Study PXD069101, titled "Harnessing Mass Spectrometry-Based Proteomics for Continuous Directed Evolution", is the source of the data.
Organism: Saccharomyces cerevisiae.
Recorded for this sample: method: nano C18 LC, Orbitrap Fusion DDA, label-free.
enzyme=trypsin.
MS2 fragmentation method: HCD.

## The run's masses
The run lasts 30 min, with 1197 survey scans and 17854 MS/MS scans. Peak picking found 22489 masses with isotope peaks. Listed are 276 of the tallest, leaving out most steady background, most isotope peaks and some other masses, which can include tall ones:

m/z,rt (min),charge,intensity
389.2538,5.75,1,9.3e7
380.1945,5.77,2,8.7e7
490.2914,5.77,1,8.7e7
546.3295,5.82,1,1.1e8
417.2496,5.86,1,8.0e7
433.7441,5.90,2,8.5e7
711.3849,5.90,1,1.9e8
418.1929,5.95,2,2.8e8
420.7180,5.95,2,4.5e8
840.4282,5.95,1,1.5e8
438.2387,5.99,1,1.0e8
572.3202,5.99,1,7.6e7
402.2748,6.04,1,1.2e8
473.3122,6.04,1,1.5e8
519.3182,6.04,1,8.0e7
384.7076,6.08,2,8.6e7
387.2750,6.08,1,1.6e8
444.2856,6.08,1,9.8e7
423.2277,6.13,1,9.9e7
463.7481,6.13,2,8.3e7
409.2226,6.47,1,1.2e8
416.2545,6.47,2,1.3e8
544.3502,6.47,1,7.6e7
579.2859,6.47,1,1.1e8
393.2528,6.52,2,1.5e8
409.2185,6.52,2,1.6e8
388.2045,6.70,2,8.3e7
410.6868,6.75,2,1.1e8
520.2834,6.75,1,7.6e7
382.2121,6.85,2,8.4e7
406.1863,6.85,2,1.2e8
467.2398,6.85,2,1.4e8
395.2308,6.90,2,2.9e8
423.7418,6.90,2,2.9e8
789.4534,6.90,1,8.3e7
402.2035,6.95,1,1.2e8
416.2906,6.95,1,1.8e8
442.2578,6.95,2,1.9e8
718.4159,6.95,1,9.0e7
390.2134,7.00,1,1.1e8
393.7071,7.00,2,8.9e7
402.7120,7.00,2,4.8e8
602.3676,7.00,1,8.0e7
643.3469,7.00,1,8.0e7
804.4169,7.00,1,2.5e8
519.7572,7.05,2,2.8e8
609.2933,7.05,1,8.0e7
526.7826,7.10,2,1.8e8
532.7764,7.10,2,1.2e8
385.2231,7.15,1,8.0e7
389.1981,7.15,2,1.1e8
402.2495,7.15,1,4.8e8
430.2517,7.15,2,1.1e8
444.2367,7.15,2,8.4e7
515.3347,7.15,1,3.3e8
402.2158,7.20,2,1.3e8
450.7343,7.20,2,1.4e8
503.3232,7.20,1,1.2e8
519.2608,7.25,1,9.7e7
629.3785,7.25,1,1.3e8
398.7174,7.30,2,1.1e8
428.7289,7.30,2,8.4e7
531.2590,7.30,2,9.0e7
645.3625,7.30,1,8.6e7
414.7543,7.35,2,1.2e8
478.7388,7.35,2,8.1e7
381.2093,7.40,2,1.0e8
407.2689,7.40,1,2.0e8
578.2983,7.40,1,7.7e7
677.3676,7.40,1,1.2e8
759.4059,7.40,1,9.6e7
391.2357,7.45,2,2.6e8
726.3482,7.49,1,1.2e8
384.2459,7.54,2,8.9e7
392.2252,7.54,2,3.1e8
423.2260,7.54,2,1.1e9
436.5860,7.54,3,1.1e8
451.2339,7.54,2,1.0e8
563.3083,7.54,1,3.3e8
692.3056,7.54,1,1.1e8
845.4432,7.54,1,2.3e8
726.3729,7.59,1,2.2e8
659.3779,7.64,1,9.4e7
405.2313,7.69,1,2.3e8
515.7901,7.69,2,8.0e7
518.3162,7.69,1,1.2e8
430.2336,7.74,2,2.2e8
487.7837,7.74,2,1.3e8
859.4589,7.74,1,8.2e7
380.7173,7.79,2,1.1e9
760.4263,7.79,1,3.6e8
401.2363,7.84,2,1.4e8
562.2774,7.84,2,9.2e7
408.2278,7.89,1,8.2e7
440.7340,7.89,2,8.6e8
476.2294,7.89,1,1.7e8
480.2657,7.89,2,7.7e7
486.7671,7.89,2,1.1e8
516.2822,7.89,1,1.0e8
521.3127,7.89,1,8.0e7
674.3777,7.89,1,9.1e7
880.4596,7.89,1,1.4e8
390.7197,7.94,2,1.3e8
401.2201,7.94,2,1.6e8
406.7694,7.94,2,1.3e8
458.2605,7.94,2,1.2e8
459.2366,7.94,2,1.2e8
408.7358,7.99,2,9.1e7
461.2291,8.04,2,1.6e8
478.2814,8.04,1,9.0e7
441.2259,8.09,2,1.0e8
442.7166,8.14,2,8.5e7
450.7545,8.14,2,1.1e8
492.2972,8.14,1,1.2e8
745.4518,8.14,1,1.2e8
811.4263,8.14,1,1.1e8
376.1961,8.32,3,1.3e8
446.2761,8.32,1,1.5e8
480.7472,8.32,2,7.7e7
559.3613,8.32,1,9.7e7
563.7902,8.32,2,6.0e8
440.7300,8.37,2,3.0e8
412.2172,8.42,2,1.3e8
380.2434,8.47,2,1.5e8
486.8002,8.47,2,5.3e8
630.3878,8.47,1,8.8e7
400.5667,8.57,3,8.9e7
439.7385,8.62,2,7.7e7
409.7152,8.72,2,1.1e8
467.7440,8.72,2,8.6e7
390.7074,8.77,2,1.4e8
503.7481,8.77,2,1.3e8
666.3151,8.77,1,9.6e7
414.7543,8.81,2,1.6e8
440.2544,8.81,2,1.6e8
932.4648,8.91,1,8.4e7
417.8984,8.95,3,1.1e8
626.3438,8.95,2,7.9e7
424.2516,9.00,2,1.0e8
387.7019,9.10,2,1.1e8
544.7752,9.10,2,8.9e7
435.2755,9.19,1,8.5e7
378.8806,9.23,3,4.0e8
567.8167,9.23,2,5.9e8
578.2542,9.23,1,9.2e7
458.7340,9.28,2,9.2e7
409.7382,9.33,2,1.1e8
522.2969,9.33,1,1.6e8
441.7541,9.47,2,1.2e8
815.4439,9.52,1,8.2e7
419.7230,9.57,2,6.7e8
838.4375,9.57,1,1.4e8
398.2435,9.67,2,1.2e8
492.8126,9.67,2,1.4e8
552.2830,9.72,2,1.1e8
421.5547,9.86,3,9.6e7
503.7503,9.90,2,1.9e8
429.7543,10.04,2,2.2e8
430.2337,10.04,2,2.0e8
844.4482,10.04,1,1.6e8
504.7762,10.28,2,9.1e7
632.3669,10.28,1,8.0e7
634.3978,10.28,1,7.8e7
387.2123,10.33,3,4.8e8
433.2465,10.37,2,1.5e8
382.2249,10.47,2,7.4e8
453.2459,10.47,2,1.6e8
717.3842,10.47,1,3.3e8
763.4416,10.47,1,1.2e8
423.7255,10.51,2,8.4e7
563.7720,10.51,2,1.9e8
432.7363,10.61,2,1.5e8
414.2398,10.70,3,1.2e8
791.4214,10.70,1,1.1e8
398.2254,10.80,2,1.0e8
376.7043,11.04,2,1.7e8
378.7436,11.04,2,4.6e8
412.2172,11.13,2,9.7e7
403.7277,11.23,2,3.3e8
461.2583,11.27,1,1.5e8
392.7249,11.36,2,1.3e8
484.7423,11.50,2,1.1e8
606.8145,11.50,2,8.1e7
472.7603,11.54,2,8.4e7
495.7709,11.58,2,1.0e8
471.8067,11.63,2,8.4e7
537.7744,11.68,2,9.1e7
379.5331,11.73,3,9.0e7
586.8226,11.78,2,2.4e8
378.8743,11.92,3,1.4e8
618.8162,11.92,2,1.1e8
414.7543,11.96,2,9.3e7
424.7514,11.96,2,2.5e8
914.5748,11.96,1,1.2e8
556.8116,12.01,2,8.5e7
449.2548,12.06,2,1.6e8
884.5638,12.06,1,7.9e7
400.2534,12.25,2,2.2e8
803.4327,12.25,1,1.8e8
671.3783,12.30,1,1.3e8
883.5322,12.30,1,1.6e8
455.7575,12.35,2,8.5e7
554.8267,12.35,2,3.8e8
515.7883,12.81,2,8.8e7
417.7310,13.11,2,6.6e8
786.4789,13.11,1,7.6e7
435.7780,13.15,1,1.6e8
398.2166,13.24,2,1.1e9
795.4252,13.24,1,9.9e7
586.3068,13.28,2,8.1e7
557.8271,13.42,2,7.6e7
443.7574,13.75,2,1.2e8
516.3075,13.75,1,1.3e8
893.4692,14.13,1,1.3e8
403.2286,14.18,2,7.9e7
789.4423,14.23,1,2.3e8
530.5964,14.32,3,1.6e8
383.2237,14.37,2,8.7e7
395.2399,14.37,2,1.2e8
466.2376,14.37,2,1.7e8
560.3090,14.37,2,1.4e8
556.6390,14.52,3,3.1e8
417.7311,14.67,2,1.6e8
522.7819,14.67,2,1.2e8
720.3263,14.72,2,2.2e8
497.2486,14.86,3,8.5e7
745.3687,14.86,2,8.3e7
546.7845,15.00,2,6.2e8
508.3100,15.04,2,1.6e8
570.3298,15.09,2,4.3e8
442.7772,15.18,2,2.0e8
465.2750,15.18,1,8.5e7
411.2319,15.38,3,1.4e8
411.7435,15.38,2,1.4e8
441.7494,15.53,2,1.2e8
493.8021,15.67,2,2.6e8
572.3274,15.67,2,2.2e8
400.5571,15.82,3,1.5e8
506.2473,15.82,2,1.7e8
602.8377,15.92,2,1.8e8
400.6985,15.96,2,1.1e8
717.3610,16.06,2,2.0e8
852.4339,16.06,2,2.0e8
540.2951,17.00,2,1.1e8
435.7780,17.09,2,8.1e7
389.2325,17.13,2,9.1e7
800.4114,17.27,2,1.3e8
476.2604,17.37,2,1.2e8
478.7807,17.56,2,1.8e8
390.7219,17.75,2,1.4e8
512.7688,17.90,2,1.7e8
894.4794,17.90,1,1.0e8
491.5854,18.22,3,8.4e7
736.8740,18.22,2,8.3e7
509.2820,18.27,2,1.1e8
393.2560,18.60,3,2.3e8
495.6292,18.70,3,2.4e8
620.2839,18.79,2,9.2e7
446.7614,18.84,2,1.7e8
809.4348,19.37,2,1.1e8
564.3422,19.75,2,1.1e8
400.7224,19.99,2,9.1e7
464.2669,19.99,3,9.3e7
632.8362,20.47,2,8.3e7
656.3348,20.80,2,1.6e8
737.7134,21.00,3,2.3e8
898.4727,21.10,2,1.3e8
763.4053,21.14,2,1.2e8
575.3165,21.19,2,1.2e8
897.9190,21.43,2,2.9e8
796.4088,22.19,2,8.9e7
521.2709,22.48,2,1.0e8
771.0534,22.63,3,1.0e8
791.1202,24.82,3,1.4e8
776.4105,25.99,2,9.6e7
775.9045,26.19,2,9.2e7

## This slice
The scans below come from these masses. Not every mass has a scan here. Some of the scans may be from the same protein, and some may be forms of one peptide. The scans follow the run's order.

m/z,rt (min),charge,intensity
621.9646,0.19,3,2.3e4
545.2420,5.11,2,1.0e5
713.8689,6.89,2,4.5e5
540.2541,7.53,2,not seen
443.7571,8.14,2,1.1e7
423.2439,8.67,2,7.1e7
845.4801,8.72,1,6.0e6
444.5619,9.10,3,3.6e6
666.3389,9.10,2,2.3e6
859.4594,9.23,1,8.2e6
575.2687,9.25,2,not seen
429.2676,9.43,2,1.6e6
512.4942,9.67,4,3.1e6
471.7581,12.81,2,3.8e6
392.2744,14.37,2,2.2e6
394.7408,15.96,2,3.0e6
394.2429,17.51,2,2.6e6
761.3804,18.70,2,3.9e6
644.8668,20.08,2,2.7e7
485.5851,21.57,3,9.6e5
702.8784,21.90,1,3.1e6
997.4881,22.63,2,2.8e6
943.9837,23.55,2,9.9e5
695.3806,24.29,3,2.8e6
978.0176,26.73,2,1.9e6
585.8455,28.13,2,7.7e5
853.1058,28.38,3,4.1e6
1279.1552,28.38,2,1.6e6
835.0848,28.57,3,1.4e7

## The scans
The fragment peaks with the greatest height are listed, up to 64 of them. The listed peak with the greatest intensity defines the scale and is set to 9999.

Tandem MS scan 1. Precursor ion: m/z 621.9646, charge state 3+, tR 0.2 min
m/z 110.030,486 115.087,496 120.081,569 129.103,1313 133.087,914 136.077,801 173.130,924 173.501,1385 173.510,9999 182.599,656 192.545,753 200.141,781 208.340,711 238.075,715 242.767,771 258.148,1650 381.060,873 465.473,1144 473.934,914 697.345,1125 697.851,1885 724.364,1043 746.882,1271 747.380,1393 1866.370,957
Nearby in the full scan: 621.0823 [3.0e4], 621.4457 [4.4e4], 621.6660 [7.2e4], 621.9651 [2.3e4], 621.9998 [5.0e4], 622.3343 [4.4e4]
Shortlist: no peptide assigned

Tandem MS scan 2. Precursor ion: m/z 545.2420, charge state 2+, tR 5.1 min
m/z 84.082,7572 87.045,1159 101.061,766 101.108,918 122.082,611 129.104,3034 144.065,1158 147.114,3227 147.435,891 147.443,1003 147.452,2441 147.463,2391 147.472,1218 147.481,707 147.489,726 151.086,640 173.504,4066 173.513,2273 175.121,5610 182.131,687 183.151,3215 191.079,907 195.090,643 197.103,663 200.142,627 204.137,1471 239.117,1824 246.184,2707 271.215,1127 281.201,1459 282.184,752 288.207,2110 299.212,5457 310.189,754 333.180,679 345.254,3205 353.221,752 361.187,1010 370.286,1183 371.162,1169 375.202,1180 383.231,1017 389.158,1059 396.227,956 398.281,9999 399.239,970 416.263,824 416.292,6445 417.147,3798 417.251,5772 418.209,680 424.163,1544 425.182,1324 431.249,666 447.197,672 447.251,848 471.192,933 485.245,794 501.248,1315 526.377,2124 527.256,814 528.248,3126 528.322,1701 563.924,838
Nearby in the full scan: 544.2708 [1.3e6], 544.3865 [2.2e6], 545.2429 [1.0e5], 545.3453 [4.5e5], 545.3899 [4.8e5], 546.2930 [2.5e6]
Shortlist: not identified

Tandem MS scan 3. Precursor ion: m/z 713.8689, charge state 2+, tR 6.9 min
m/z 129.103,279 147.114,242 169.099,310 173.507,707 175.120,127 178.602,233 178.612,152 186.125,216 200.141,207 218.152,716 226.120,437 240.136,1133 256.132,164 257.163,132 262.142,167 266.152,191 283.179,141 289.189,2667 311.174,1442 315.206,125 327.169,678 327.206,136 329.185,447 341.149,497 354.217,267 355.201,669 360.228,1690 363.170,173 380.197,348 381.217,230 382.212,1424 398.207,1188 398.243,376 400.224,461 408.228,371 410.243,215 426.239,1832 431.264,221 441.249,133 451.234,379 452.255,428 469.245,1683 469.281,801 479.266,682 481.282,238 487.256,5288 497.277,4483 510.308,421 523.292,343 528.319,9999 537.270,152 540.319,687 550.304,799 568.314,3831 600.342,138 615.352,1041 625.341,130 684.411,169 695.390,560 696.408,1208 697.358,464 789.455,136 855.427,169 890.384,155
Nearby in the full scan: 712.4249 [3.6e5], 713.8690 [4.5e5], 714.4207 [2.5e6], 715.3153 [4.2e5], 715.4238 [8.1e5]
Shortlist:
- KDEAKPADDAAPAK: 0.90
Protein: Elongation factor 1-gamma 2 (TEF4, P36008)
Peak assignments: 129.103 [y1-H2O], 147.114 [y1], 200.141 [y2-H2O], 218.152 [y2], 226.120 [b2-H2O], 315.206 [y3], 855.427 [b8]

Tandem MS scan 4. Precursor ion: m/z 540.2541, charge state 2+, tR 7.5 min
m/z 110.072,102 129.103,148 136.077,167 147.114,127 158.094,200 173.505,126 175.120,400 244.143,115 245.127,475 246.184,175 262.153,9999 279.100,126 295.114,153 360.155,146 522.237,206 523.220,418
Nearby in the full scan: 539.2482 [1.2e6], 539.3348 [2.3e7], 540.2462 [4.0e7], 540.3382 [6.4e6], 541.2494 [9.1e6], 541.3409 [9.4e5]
Shortlist: no reliable match

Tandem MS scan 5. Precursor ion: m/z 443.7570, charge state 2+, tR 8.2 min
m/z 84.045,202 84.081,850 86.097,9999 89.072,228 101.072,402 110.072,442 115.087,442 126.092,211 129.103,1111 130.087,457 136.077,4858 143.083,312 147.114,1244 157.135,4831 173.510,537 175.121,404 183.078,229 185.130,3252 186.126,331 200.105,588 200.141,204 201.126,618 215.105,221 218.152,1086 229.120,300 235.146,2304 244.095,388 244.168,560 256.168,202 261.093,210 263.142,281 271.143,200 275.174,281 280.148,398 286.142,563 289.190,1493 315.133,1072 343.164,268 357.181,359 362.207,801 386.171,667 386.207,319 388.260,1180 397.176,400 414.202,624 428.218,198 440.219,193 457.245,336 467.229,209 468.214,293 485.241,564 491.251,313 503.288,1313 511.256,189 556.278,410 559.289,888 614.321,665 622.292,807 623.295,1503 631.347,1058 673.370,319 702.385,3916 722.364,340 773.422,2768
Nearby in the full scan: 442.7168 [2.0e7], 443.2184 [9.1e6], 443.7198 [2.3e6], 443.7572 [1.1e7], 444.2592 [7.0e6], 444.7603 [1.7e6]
Shortlist:
- LAAQDVAAK: 0.99
Protein: Small ribosomal subunit protein uS11A (RPS14A, P06367) (or a close relative)
Peak assignments: 84.045 [immonium Q-NH3], 84.081 [immonium K-NH3], 86.097 [immonium L/I], 101.072 [immonium Q], 115.087 [internal AA-CO], 129.103 [y1-H2O], 130.087 [y1-NH3], 143.083 [internal AA], 147.114 [y1], 157.135 [a2], 185.130 [b2], 200.105 [internal AQ], 200.141 [y2-H2O], 201.126 [y2-NH3], 215.105 [internal DV], 218.152 [y2], 244.095 [internal QD], 256.168 [b3], 271.143 [internal AAQ], 286.142 [internal DVA], 289.190 [y3], 315.133 [internal AQD], 343.164 [internal QDV], 357.181 [internal DVAA], 386.171 [internal AAQD], 388.260 [y4], 414.202 [internal AQDV], 503.288 [y5], 614.321 [y6-NH3], 631.347 [y6], 702.385 [y7], 773.422 [y8]

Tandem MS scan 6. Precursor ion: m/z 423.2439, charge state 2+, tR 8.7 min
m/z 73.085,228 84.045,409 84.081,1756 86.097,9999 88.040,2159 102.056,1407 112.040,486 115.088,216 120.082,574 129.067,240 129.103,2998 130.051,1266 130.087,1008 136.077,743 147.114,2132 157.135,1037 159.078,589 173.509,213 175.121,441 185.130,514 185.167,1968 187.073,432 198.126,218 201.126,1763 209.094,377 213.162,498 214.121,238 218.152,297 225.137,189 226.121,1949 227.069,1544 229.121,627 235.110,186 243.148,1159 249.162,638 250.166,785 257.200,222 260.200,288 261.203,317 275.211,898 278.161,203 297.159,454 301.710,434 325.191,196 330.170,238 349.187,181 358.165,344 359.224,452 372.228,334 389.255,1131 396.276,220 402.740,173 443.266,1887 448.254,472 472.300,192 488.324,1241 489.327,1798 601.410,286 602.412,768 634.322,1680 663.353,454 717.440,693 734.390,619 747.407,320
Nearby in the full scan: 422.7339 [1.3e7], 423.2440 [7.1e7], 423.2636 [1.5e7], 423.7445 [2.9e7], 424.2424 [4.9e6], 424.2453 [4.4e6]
Shortlist:
- [Acetyl]-SDLVNKK: 0.99
Protein: Peroxiredoxin AHP1 (AHP1, P38013)
Peak assignments: 84.081 [immonium K-NH3], 86.097 [immonium L/I], 88.040 [immonium D], 102.056 [a1], 129.103 [y1-H2O], 130.051 [b1], 130.087 [y1-NH3], 147.114 [y1], 227.069 [b2-H2O], 257.200 [y2-H2O], 275.211 [y2], 330.170 [a3], 358.165 [b3], 372.228 [y3-NH3], 389.255 [y3], 488.324 [y4], 601.410 [y5]

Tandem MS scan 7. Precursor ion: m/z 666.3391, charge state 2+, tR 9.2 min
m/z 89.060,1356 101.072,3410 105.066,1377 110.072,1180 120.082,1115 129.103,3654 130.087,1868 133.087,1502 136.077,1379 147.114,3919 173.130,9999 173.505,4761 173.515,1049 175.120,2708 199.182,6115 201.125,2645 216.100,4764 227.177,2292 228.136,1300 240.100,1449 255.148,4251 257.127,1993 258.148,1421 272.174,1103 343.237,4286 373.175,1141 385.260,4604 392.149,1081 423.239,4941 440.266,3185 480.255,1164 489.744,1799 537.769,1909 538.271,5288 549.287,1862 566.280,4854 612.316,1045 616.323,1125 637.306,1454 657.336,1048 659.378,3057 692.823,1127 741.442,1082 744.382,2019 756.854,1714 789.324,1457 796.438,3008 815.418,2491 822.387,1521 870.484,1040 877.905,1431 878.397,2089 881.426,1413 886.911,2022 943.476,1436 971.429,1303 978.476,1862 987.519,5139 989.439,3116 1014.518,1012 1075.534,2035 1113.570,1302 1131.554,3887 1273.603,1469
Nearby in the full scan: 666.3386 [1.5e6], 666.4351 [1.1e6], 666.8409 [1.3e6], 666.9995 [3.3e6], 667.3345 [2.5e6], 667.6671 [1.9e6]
Shortlist:
- SIGDYHSTQPVK: 0.99
Protein: Phosphoadenosine phosphosulfate reductase (MET16, P18408)
Peak assignments: 101.072 [immonium Q], 110.072 [immonium H], 129.103 [y1-H2O], 130.087 [y1-NH3], 136.077 [immonium Y], 147.114 [y1], 173.130 [a2], 201.125 [b2], 258.148 [b3], 343.237 [y3], 373.175 [b4], 480.255 [y8²⁺], 537.769 [y9²⁺], 566.280 [y10²⁺], 657.336 [parent-H2O²⁺], 659.378 [y6], 796.438 [y7], 971.429 [b9-H2O], 989.439 [b9], 1131.554 [y10]

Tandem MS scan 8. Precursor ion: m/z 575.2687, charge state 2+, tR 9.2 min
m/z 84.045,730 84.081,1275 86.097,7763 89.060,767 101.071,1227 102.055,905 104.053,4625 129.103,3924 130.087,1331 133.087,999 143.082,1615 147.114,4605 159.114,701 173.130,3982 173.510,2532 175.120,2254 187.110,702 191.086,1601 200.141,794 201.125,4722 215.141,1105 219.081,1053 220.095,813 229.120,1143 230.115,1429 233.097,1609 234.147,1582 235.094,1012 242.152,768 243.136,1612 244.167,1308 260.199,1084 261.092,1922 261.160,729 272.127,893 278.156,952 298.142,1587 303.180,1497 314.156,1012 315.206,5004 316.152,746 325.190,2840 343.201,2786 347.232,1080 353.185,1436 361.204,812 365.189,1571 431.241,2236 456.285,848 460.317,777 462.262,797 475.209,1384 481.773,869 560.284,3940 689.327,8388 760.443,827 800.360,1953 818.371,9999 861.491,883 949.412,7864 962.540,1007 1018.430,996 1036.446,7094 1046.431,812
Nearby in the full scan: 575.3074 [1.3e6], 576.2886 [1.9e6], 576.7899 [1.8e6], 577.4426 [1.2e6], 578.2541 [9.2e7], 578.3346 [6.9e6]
Shortlist:
- LSMEEEQQR: 0.99
Protein: 26S proteasome regulatory subunit RPN10 (RPN10, P38886)
Peak assignments: 84.045 [immonium E-H2O], 86.097 [immonium L/I], 101.071 [immonium Q], 102.055 [immonium E], 104.053 [immonium M], 173.130 [a2], 175.120 [y1], 191.086 [internal SM-CO], 201.125 [b2], 219.081 [internal SM], 233.097 [internal ME-CO], 261.092 [internal ME], 303.180 [y2], 314.156 [b3-H2O], 431.241 [y3], 475.209 [y7²⁺], 560.284 [y4], 689.327 [y5], 800.360 [y6-H2O], 818.371 [y6], 949.412 [y7], 1018.430 [y8-H2O], 1036.446 [y8]

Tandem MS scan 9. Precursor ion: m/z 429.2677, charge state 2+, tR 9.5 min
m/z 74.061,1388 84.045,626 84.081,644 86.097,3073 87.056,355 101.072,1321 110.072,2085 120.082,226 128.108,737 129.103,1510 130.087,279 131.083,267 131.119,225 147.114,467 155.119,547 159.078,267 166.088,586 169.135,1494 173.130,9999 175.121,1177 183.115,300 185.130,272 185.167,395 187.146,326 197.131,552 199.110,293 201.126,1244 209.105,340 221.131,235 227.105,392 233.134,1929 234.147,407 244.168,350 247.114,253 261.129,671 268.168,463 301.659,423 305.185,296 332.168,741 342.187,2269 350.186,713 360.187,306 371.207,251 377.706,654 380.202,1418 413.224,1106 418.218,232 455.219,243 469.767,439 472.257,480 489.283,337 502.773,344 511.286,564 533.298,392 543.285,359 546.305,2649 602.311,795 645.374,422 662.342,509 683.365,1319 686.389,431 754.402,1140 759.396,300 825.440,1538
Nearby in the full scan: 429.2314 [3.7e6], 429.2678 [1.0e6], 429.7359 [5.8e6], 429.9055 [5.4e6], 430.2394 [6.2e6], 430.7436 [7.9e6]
Shortlist:
- VLQTLQR: 0.80
- something else: 0.20
Protein: Golgi SNAP receptor complex member 1 (GOS1, P38736), if the peptide is right
Peak assignments: 74.061 [immonium T], 84.045 [immonium Q-NH3], 86.097 [immonium L/I], 101.072 [immonium Q], 175.121 [y1], 185.167 [a2], 645.374 [y5]

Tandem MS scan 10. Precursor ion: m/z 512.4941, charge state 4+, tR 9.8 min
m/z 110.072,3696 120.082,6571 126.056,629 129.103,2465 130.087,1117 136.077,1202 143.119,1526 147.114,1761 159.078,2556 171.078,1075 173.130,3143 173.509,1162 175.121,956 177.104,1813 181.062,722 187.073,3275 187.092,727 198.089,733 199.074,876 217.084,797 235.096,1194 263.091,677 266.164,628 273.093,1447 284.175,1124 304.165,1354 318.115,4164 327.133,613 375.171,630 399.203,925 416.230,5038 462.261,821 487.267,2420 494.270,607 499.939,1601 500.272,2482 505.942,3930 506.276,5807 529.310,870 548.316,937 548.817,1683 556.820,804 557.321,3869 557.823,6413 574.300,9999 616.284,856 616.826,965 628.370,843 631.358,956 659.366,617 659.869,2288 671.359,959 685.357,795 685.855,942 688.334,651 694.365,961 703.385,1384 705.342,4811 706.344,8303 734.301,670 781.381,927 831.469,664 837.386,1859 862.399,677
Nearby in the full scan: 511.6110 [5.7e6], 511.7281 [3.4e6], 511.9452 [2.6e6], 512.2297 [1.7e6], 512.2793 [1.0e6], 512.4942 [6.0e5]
Shortlist:
- SIGDYHSTQPVKEGEDER: 0.90
Protein: Phosphoadenosine phosphosulfate reductase (MET16, P18408)
Peak assignments: 110.072 [immonium H], 136.077 [immonium Y], 173.130 [a2], 175.121 [y1], 304.165 [y2], 616.284 [y16³⁺], 734.301 [y6], 862.399 [y7]

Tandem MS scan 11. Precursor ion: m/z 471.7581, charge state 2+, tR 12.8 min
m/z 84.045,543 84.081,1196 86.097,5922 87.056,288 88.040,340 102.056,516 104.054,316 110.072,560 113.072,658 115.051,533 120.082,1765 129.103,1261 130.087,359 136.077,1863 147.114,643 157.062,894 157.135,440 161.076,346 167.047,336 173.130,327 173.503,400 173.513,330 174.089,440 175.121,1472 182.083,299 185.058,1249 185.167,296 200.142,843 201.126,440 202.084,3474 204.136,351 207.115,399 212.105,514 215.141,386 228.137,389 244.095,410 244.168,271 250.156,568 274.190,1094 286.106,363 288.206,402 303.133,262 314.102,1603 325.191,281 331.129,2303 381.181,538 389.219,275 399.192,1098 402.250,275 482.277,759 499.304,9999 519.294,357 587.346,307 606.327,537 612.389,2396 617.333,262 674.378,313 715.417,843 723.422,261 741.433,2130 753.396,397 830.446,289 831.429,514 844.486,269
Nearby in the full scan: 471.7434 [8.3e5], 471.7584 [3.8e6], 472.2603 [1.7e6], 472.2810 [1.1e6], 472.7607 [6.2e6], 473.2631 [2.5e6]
Shortlist:
- SNELPNLR: 0.99
Protein: rRNA biogenesis protein RRP5 (RRP5, Q05022)
Peak assignments: 84.045 [immonium E-H2O], 86.097 [immonium L/I], 87.056 [immonium N], 102.056 [immonium E], 174.089 [a2], 175.121 [y1], 185.058 [b2-NH3], 200.142 [internal NL-CO], 202.084 [b2], 212.105 [internal PN], 228.137 [internal NL], 244.095 [internal NE], 250.156 [y4²⁺], 288.206 [y2], 303.133 [a3], 314.102 [b3-NH3], 325.191 [internal LPN], 331.129 [b3], 402.250 [y3], 482.277 [y4-NH3], 499.304 [y4], 612.389 [y5], 723.422 [y6-H2O], 741.433 [y6]

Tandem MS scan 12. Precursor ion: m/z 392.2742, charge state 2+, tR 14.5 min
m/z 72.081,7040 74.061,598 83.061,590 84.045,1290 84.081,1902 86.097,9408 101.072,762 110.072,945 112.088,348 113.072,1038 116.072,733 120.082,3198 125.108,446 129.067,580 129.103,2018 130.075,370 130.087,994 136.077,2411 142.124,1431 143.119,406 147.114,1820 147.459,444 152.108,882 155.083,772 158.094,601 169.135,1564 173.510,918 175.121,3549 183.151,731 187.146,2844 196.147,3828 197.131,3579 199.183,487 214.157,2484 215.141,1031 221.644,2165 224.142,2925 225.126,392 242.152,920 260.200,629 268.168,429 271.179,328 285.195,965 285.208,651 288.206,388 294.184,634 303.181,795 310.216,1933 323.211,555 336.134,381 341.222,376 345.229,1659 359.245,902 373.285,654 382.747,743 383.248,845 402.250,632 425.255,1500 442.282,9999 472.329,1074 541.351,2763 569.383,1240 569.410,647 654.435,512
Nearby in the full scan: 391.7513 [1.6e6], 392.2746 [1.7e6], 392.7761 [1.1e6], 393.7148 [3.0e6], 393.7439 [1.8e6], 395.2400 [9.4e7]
Shortlist:
- LTPVLIK: 0.90
Protein: Glycylpeptide N-tetradecanoyltransferase (NMT1, P14743)
Peak assignments: 72.081 [immonium V], 74.061 [immonium T], 84.081 [immonium K-NH3], 86.097 [immonium L/I], 129.103 [y1-H2O], 130.087 [y1-NH3], 147.114 [y1], 187.146 [a2], 197.131 [b2-H2O], 215.141 [b2], 260.200 [y2], 285.208 [y5²⁺], 294.184 [b3-H2O], 310.216 [internal PVL], 373.285 [y3], 569.410 [y5]

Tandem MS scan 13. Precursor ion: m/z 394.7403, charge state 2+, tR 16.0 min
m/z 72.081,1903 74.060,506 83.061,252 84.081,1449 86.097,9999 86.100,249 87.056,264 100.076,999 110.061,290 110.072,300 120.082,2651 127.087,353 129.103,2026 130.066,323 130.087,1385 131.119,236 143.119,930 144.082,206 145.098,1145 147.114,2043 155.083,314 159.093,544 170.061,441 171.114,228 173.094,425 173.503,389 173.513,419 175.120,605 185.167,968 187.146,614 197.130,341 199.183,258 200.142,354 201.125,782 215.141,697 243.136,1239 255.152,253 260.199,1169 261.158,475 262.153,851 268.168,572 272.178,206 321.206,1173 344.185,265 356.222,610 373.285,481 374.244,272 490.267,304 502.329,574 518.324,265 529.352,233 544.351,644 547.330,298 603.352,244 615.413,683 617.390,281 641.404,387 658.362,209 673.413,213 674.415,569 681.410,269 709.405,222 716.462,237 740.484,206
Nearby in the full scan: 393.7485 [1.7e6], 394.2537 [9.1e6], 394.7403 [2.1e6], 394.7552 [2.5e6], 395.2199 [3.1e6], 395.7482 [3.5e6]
Shortlist:
- FPGLLNK: 0.98
Protein: RNA polymerase II-associated protein 1 (PAF1, P38351)
Peak assignments: 84.081 [immonium K-NH3], 86.097 [immonium L/I], 87.056 [immonium N], 120.082 [immonium F], 129.103 [y1-H2O], 130.087 [y1-NH3], 147.114 [y1], 261.158 [y2], 268.168 [internal PGL], 321.206 [y6²⁺], 374.244 [y3], 544.351 [y5], 641.404 [y6]

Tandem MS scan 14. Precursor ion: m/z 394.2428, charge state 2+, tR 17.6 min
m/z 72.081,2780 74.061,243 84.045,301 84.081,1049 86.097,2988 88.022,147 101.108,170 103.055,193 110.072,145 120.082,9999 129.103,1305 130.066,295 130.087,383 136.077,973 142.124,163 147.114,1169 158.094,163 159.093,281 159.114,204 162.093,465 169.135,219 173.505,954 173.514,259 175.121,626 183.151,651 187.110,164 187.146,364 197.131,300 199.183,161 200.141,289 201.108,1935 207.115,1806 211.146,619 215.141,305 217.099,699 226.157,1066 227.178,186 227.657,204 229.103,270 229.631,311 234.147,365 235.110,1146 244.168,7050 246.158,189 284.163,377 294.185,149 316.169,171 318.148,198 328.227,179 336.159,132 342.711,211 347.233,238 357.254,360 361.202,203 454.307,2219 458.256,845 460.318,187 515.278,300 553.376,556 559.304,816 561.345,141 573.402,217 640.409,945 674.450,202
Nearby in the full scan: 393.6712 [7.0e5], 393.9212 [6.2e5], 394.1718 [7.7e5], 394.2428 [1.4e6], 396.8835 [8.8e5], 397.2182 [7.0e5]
Shortlist:
- FSVPLPK: 0.99
Protein: Ribosome biogenesis protein NSA2 (NSA2, P40078)
Peak assignments: 72.081 [immonium V], 84.081 [immonium K-NH3], 86.097 [immonium L/I], 101.108 [immonium K], 120.082 [immonium F], 129.103 [y1-H2O], 130.087 [y1-NH3], 147.114 [y1], 159.114 [internal SV-CO], 169.135 [internal VP-CO], 183.151 [internal PL-CO], 187.110 [internal SV], 197.131 [internal VP], 207.115 [a2], 211.146 [internal PL], 217.099 [b2-H2O], 226.157 [y2-H2O], 227.657 [y4²⁺], 235.110 [b2], 244.168 [y2], 284.163 [internal SVP], 316.169 [b3-H2O], 357.254 [y3], 454.307 [y4], 553.376 [y5], 640.409 [y6]

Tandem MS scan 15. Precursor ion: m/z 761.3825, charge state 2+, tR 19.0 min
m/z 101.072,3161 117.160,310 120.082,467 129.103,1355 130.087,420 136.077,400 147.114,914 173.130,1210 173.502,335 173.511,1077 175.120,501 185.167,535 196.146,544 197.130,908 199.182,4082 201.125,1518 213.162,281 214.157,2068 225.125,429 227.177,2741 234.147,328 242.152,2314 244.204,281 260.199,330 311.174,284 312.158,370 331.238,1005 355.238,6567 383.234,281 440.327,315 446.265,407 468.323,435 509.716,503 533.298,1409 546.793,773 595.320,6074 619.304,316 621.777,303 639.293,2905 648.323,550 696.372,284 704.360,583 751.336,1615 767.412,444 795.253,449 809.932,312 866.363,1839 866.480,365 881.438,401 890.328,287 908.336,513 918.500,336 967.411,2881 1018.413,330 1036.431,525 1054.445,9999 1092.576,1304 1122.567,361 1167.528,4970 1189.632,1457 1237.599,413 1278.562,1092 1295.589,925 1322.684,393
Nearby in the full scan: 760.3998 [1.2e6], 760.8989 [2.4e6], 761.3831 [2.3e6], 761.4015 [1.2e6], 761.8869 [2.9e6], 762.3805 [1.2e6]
Shortlist:
- LLQISTDCDSDALK: 0.99
Protein: Histidine biosynthesis trifunctional protein (HIS4, P00815)
Peak assignments: 101.072 [immonium Q], 129.103 [y1-H2O], 130.087 [y1-NH3], 147.114 [y1], 173.130 [internal IS-CO], 199.182 [a2], 201.125 [internal IS], 214.157 [internal LQ-CO], 227.177 [b2], 242.152 [internal LQ], 260.199 [y2], 331.238 [y3], 355.238 [b3], 440.327 [a4], 446.265 [y4], 468.323 [b4], 533.298 [y5], 639.293 [y12-H2O²⁺], 648.323 [y6], 751.336 [y7], 866.363 [y8], 967.411 [y9], 1036.431 [y10-H2O], 1054.445 [y10], 1167.528 [y11], 1278.562 [y12-NH3], 1295.589 [y12]

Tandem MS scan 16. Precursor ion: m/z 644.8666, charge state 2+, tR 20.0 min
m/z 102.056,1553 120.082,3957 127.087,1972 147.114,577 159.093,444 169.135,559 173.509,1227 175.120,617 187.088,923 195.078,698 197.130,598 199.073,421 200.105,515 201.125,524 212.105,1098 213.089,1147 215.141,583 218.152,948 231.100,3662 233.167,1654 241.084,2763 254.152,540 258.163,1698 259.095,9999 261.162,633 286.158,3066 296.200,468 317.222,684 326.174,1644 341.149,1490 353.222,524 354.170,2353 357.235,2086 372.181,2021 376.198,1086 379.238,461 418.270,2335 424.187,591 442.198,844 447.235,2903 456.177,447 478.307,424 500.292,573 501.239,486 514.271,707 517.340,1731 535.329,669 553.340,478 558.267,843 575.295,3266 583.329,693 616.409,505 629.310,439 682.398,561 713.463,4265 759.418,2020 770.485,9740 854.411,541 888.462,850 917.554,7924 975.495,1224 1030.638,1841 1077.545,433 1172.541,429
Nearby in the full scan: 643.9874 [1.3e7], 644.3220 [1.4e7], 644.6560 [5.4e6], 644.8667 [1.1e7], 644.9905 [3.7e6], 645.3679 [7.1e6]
Shortlist:
- EEIFGPVVTVAK: 0.99
Protein: Magnesium-activated aldehyde dehydrogenase, cytosolic (ALD6, P54115)
Peak assignments: 102.056 [a1], 120.082 [immonium F], 147.114 [y1], 169.135 [internal PV-CO], 197.130 [internal PV], 201.125 [y2-NH3], 218.152 [y2], 231.100 [a2], 233.167 [internal IF-CO], 241.084 [b2-H2O], 254.152 [internal GPV], 259.095 [b2], 261.162 [internal IF], 296.200 [internal PVV], 317.222 [y3], 353.222 [internal GPVV], 354.170 [b3-H2O], 357.235 [y7²⁺], 372.181 [b3], 418.270 [y4], 501.239 [b4-H2O], 517.340 [y5], 558.267 [b5-H2O], 616.409 [y6], 713.463 [y7], 770.485 [y8], 917.554 [y9], 1030.638 [y10]

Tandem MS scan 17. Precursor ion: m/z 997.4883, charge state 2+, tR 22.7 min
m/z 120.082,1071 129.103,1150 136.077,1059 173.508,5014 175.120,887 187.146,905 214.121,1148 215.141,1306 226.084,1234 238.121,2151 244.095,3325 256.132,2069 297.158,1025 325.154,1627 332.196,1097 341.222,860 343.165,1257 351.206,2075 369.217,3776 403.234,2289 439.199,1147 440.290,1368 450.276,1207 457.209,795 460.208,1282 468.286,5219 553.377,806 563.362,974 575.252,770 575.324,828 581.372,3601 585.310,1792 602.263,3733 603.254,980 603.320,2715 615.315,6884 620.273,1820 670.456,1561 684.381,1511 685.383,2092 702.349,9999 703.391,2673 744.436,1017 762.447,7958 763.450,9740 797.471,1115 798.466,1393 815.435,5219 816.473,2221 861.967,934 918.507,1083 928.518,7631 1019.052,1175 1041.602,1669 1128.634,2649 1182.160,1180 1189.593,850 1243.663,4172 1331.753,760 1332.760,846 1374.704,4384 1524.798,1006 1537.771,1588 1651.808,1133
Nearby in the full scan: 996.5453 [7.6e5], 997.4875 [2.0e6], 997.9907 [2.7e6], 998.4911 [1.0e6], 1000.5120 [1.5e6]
Shortlist:
- ENVNYMDSIIISPDAGGAK: 0.99
Protein: Ribose-phosphate pyrophosphokinase 3 (PRS3, P38689)
Peak assignments: 129.103 [y1-H2O], 136.077 [immonium Y], 214.121 [internal NV], 226.084 [b2-H2O], 244.095 [b2], 325.154 [b3-H2O], 332.196 [y4], 343.165 [b3], 403.234 [y5], 439.199 [b4-H2O], 457.209 [b4], 602.263 [b5-H2O], 615.315 [y7], 620.273 [b5], 702.349 [y8], 815.435 [y9], 928.518 [y10], 1041.602 [y11], 1128.634 [y12], 1243.663 [y13], 1374.704 [y14], 1537.771 [y15], 1651.808 [y16]

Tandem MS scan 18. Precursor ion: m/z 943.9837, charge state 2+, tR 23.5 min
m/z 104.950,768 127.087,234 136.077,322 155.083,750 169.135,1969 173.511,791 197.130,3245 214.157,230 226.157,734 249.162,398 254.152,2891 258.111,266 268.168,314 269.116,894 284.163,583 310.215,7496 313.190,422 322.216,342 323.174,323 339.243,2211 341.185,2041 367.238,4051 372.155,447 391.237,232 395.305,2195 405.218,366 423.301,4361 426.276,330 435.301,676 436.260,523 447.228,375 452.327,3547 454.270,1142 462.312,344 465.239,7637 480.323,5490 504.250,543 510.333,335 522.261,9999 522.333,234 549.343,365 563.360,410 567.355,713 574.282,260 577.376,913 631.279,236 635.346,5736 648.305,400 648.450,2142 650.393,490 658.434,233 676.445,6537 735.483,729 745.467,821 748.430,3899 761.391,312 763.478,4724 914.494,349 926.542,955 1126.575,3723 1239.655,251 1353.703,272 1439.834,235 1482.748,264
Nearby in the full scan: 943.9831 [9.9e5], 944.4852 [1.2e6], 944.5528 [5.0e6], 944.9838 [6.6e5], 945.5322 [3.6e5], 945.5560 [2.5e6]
Shortlist:
- YIQENIPDLNIMGNPR: 0.90
Protein: Sphingosine-1-phosphate lyase (DPL1, Q05567)
Peak assignments: 136.077 [immonium Y], 249.162 [a2], 405.218 [b3], 574.282 [y5], 631.279 [b5-NH3], 648.305 [b5], 761.391 [b6], 914.494 [y8], 1126.575 [y10], 1239.655 [y11], 1353.703 [y12], 1482.748 [y13]

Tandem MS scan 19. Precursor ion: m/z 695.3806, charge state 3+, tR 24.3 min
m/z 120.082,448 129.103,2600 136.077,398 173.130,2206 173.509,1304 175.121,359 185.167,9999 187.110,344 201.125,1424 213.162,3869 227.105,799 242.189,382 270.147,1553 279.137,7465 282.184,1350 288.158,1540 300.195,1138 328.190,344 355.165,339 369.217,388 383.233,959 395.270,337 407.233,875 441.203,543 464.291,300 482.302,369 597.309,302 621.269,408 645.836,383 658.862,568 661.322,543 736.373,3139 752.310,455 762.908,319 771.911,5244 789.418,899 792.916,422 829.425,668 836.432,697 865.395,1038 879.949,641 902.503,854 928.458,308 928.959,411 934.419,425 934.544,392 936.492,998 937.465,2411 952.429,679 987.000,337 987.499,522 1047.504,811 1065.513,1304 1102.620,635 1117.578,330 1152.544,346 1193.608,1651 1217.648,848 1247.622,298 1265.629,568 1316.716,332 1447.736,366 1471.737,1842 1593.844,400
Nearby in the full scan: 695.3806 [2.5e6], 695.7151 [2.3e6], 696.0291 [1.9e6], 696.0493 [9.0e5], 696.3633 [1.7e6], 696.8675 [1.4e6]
Shortlist:
- IVSISIPEQHEMLSLKPY: 0.90
Protein: NADP-dependent alcohol dehydrogenase 6 (ADH6, Q04894)
Peak assignments: 136.077 [immonium Y], 173.130 [internal SI-CO], 185.167 [a2], 187.110 [internal VS], 201.125 [internal SI], 213.162 [b2], 227.105 [internal PE], 242.189 [internal LK], 270.147 [internal SIS-H2O], 279.137 [y2], 282.184 [b3-H2O], 288.158 [internal SIS], 300.195 [b3], 355.165 [internal PEQ], 395.270 [b4-H2O], 407.233 [y3], 482.302 [b5-H2O], 621.269 [internal PEQHE], 736.373 [y12²⁺], 752.310 [internal PEQHEM], 792.916 [y13²⁺], 836.432 [y14²⁺], 936.492 [y16²⁺], 1117.578 [y9], 1471.737 [y12]

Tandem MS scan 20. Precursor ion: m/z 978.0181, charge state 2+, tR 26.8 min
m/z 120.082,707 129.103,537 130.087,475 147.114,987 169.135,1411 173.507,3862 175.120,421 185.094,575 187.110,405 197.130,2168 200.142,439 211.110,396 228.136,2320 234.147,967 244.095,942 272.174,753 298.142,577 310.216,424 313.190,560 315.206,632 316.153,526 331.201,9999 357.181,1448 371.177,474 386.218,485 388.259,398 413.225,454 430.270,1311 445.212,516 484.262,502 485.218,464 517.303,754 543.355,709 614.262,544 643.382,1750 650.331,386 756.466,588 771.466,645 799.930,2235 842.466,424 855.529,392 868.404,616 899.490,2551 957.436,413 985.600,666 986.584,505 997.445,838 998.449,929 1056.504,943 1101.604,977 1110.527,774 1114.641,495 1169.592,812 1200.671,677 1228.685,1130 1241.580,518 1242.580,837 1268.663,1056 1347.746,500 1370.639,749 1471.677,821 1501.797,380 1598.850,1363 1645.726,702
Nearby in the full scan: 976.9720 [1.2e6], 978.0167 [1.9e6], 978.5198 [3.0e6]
Shortlist:
- INEPSWNETIEVLVPSK: 0.99
Protein: Tricalbin-3 (TCB3, Q03640)
Peak assignments: 129.103 [y1-H2O], 130.087 [y1-NH3], 147.114 [y1], 169.135 [internal VP-CO], 185.094 [internal PS], 197.130 [internal VP], 200.142 [a2], 211.110 [b2-NH3], 228.136 [b2], 234.147 [y2], 244.095 [internal NE], 310.216 [internal LVP], 313.190 [y3-H2O], 331.201 [y3], 357.181 [b3], 371.177 [internal PSW], 430.270 [y4], 485.218 [internal PSWN], 543.355 [y5], 614.262 [internal PSWNE], 771.466 [y7], 799.930 [y14²⁺], 985.600 [y9], 1114.641 [y10], 1228.685 [y11], 1501.797 [y13], 1598.850 [y14]

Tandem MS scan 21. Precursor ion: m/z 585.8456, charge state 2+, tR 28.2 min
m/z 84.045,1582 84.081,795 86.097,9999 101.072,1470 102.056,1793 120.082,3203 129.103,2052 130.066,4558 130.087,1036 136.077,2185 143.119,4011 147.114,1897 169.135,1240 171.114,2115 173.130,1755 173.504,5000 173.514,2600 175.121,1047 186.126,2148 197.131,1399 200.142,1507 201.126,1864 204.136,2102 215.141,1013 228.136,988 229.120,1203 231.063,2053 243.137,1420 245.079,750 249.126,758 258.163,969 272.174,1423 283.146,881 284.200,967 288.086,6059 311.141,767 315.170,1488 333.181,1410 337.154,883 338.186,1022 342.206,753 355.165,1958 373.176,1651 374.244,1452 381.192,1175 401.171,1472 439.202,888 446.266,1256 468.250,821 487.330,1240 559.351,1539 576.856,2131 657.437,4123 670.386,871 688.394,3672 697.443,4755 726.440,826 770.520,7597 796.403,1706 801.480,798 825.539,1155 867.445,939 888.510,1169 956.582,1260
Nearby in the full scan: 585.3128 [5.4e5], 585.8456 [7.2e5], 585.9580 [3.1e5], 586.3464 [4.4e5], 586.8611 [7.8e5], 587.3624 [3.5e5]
Shortlist:
- DDGILAVLNIK: 0.99
Protein: Protein HGH1 (HGH1, P48362)
Peak assignments: 84.081 [immonium K-NH3], 86.097 [immonium L/I], 129.103 [y1-H2O], 130.087 [y1-NH3], 147.114 [y1], 231.063 [b2], 284.200 [internal GIL], 288.086 [b3], 373.176 [a4], 374.244 [y3], 401.171 [b4], 487.330 [y4], 657.437 [y6], 770.520 [y7]

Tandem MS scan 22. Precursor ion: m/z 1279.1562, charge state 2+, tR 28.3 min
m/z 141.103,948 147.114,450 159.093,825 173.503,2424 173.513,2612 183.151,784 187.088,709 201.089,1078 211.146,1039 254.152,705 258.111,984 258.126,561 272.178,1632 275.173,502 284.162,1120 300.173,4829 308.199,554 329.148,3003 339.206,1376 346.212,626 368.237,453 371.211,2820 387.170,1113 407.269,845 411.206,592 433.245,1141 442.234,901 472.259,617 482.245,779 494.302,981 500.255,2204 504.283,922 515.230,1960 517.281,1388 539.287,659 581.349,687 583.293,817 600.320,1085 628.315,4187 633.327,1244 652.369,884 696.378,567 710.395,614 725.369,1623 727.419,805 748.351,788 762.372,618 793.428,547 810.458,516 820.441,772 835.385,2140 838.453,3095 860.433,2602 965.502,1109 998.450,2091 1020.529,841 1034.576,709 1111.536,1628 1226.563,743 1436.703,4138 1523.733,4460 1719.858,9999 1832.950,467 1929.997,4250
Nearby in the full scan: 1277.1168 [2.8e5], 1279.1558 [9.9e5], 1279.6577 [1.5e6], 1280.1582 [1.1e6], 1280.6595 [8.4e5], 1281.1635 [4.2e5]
Shortlist:
- LWAEQPLPVSPLDIYSDEASAQK: 0.99
Protein: Small ribosomal subunit protein uS5 (RPS2, P25443)
Peak assignments: 147.114 [y1], 159.093 [immonium W], 183.151 [internal PL-CO], 201.089 [internal AE], 211.146 [internal PL], 258.111 [internal EQ], 258.126 [internal WA], 272.178 [a2], 275.173 [y2], 284.162 [internal PVS], 300.173 [b2], 308.199 [internal PLP], 329.148 [internal AEQ], 339.206 [internal QPL], 346.212 [y3], 371.211 [b3], 387.170 [internal WAE], 407.269 [internal PLPV], 433.245 [y4], 472.259 [a4], 482.245 [b4-H2O], 494.302 [internal PLPVS], 500.255 [b4], 504.283 [y5], 515.230 [internal WAEQ], 600.320 [a5], 628.315 [b5], 633.327 [y6], 725.369 [b6], 748.351 [y7], 762.372 [y14²⁺], 810.458 [a7], 820.441 [b7-H2O], 835.385 [y8], 838.453 [b7], 860.433 [y16²⁺], 965.502 [y18²⁺], 998.450 [y9], 1020.529 [y19-H2O²⁺], 1034.576 [b9], 1111.536 [y10], 1226.563 [y11], 1436.703 [y13], 1523.733 [y14], 1719.858 [y16], 1832.950 [y17], 1929.997 [y18]

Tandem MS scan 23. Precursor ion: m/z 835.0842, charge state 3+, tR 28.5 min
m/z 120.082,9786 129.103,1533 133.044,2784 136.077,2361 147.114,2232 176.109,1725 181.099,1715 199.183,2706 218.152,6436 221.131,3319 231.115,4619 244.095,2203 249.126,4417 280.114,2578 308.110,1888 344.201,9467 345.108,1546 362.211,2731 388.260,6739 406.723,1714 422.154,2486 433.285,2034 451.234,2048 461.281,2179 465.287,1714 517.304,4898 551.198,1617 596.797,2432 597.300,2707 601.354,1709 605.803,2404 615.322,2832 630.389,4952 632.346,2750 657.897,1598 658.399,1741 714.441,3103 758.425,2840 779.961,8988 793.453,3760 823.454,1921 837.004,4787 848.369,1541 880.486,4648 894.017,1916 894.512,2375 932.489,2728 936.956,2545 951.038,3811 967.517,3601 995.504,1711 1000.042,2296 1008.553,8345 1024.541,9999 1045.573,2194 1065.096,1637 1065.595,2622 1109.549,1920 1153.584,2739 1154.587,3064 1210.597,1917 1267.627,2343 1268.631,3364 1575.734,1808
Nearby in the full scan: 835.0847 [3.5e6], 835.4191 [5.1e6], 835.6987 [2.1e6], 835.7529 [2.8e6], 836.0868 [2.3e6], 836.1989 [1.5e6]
Shortlist:
- NFMIQAGDIVFGTQKDSSSSSVGK: 0.60
- something else: 0.40
Protein: Peptidyl-prolyl cis-trans isomerase CYP7 (CPR7, P47103), if the peptide is right
Peak assignments: 120.082 [immonium F], 129.103 [y1-H2O], 147.114 [y1], 596.797 [y12-H2O²⁺], 597.300 [y12-H2O²⁺ isotope], 605.803 [y12²⁺], 1109.549 [y11], 1210.597 [y12], 1267.627 [y13], 1268.631 [y13 isotope]

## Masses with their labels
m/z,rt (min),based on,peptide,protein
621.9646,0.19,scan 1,unknown,-
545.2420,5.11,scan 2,unknown,-
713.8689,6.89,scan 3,KDEAKPADDAAPAK,TEF4
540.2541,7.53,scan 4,unknown,-
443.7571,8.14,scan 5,LAAQDVAAK,RPS14A (or a close relative)
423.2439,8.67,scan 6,[Acetyl]-SDLVNKK,AHP1
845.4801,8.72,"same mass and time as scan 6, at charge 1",[Acetyl]-SDLVNKK,AHP1
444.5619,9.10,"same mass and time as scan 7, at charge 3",SIGDYHSTQPVK,MET16
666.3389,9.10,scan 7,SIGDYHSTQPVK,MET16
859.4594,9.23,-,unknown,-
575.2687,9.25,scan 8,LSMEEEQQR,RPN10
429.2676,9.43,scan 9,VLQTLQR (uncertain),"GOS1, if the peptide is right"
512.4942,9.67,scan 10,SIGDYHSTQPVKEGEDER,MET16
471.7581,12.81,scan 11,SNELPNLR,RRP5
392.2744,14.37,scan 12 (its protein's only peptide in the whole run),LTPVLIK,NMT1 (rests on one peptide)
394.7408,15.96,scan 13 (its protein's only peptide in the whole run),FPGLLNK,PAF1 (rests on one peptide)
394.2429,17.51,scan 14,FSVPLPK,NSA2
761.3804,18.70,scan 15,LLQISTDCDSDALK,HIS4
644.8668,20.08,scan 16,EEIFGPVVTVAK,ALD6
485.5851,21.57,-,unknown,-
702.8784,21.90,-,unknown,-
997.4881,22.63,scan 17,ENVNYMDSIIISPDAGGAK,PRS3
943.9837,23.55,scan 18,YIQENIPDLNIMGNPR,DPL1
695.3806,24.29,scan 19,IVSISIPEQHEMLSLKPY,ADH6
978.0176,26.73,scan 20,INEPSWNETIEVLVPSK,TCB3
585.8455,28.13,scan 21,DDGILAVLNIK,HGH1
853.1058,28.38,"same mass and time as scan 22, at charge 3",LWAEQPLPVSPLDIYSDEASAQK,RPS2
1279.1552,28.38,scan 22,LWAEQPLPVSPLDIYSDEASAQK,RPS2
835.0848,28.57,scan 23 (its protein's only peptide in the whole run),NFMIQAGDIVFGTQKDSSSSSVGK (uncertain),"CPR7, if the peptide is right (rests on one peptide)"

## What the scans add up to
- Scans 7 and 10: 2 peptides of Phosphoadenosine phosphosulfate reductase (MET16, P18408). These scans cover residues 216-233 of its 261 residues.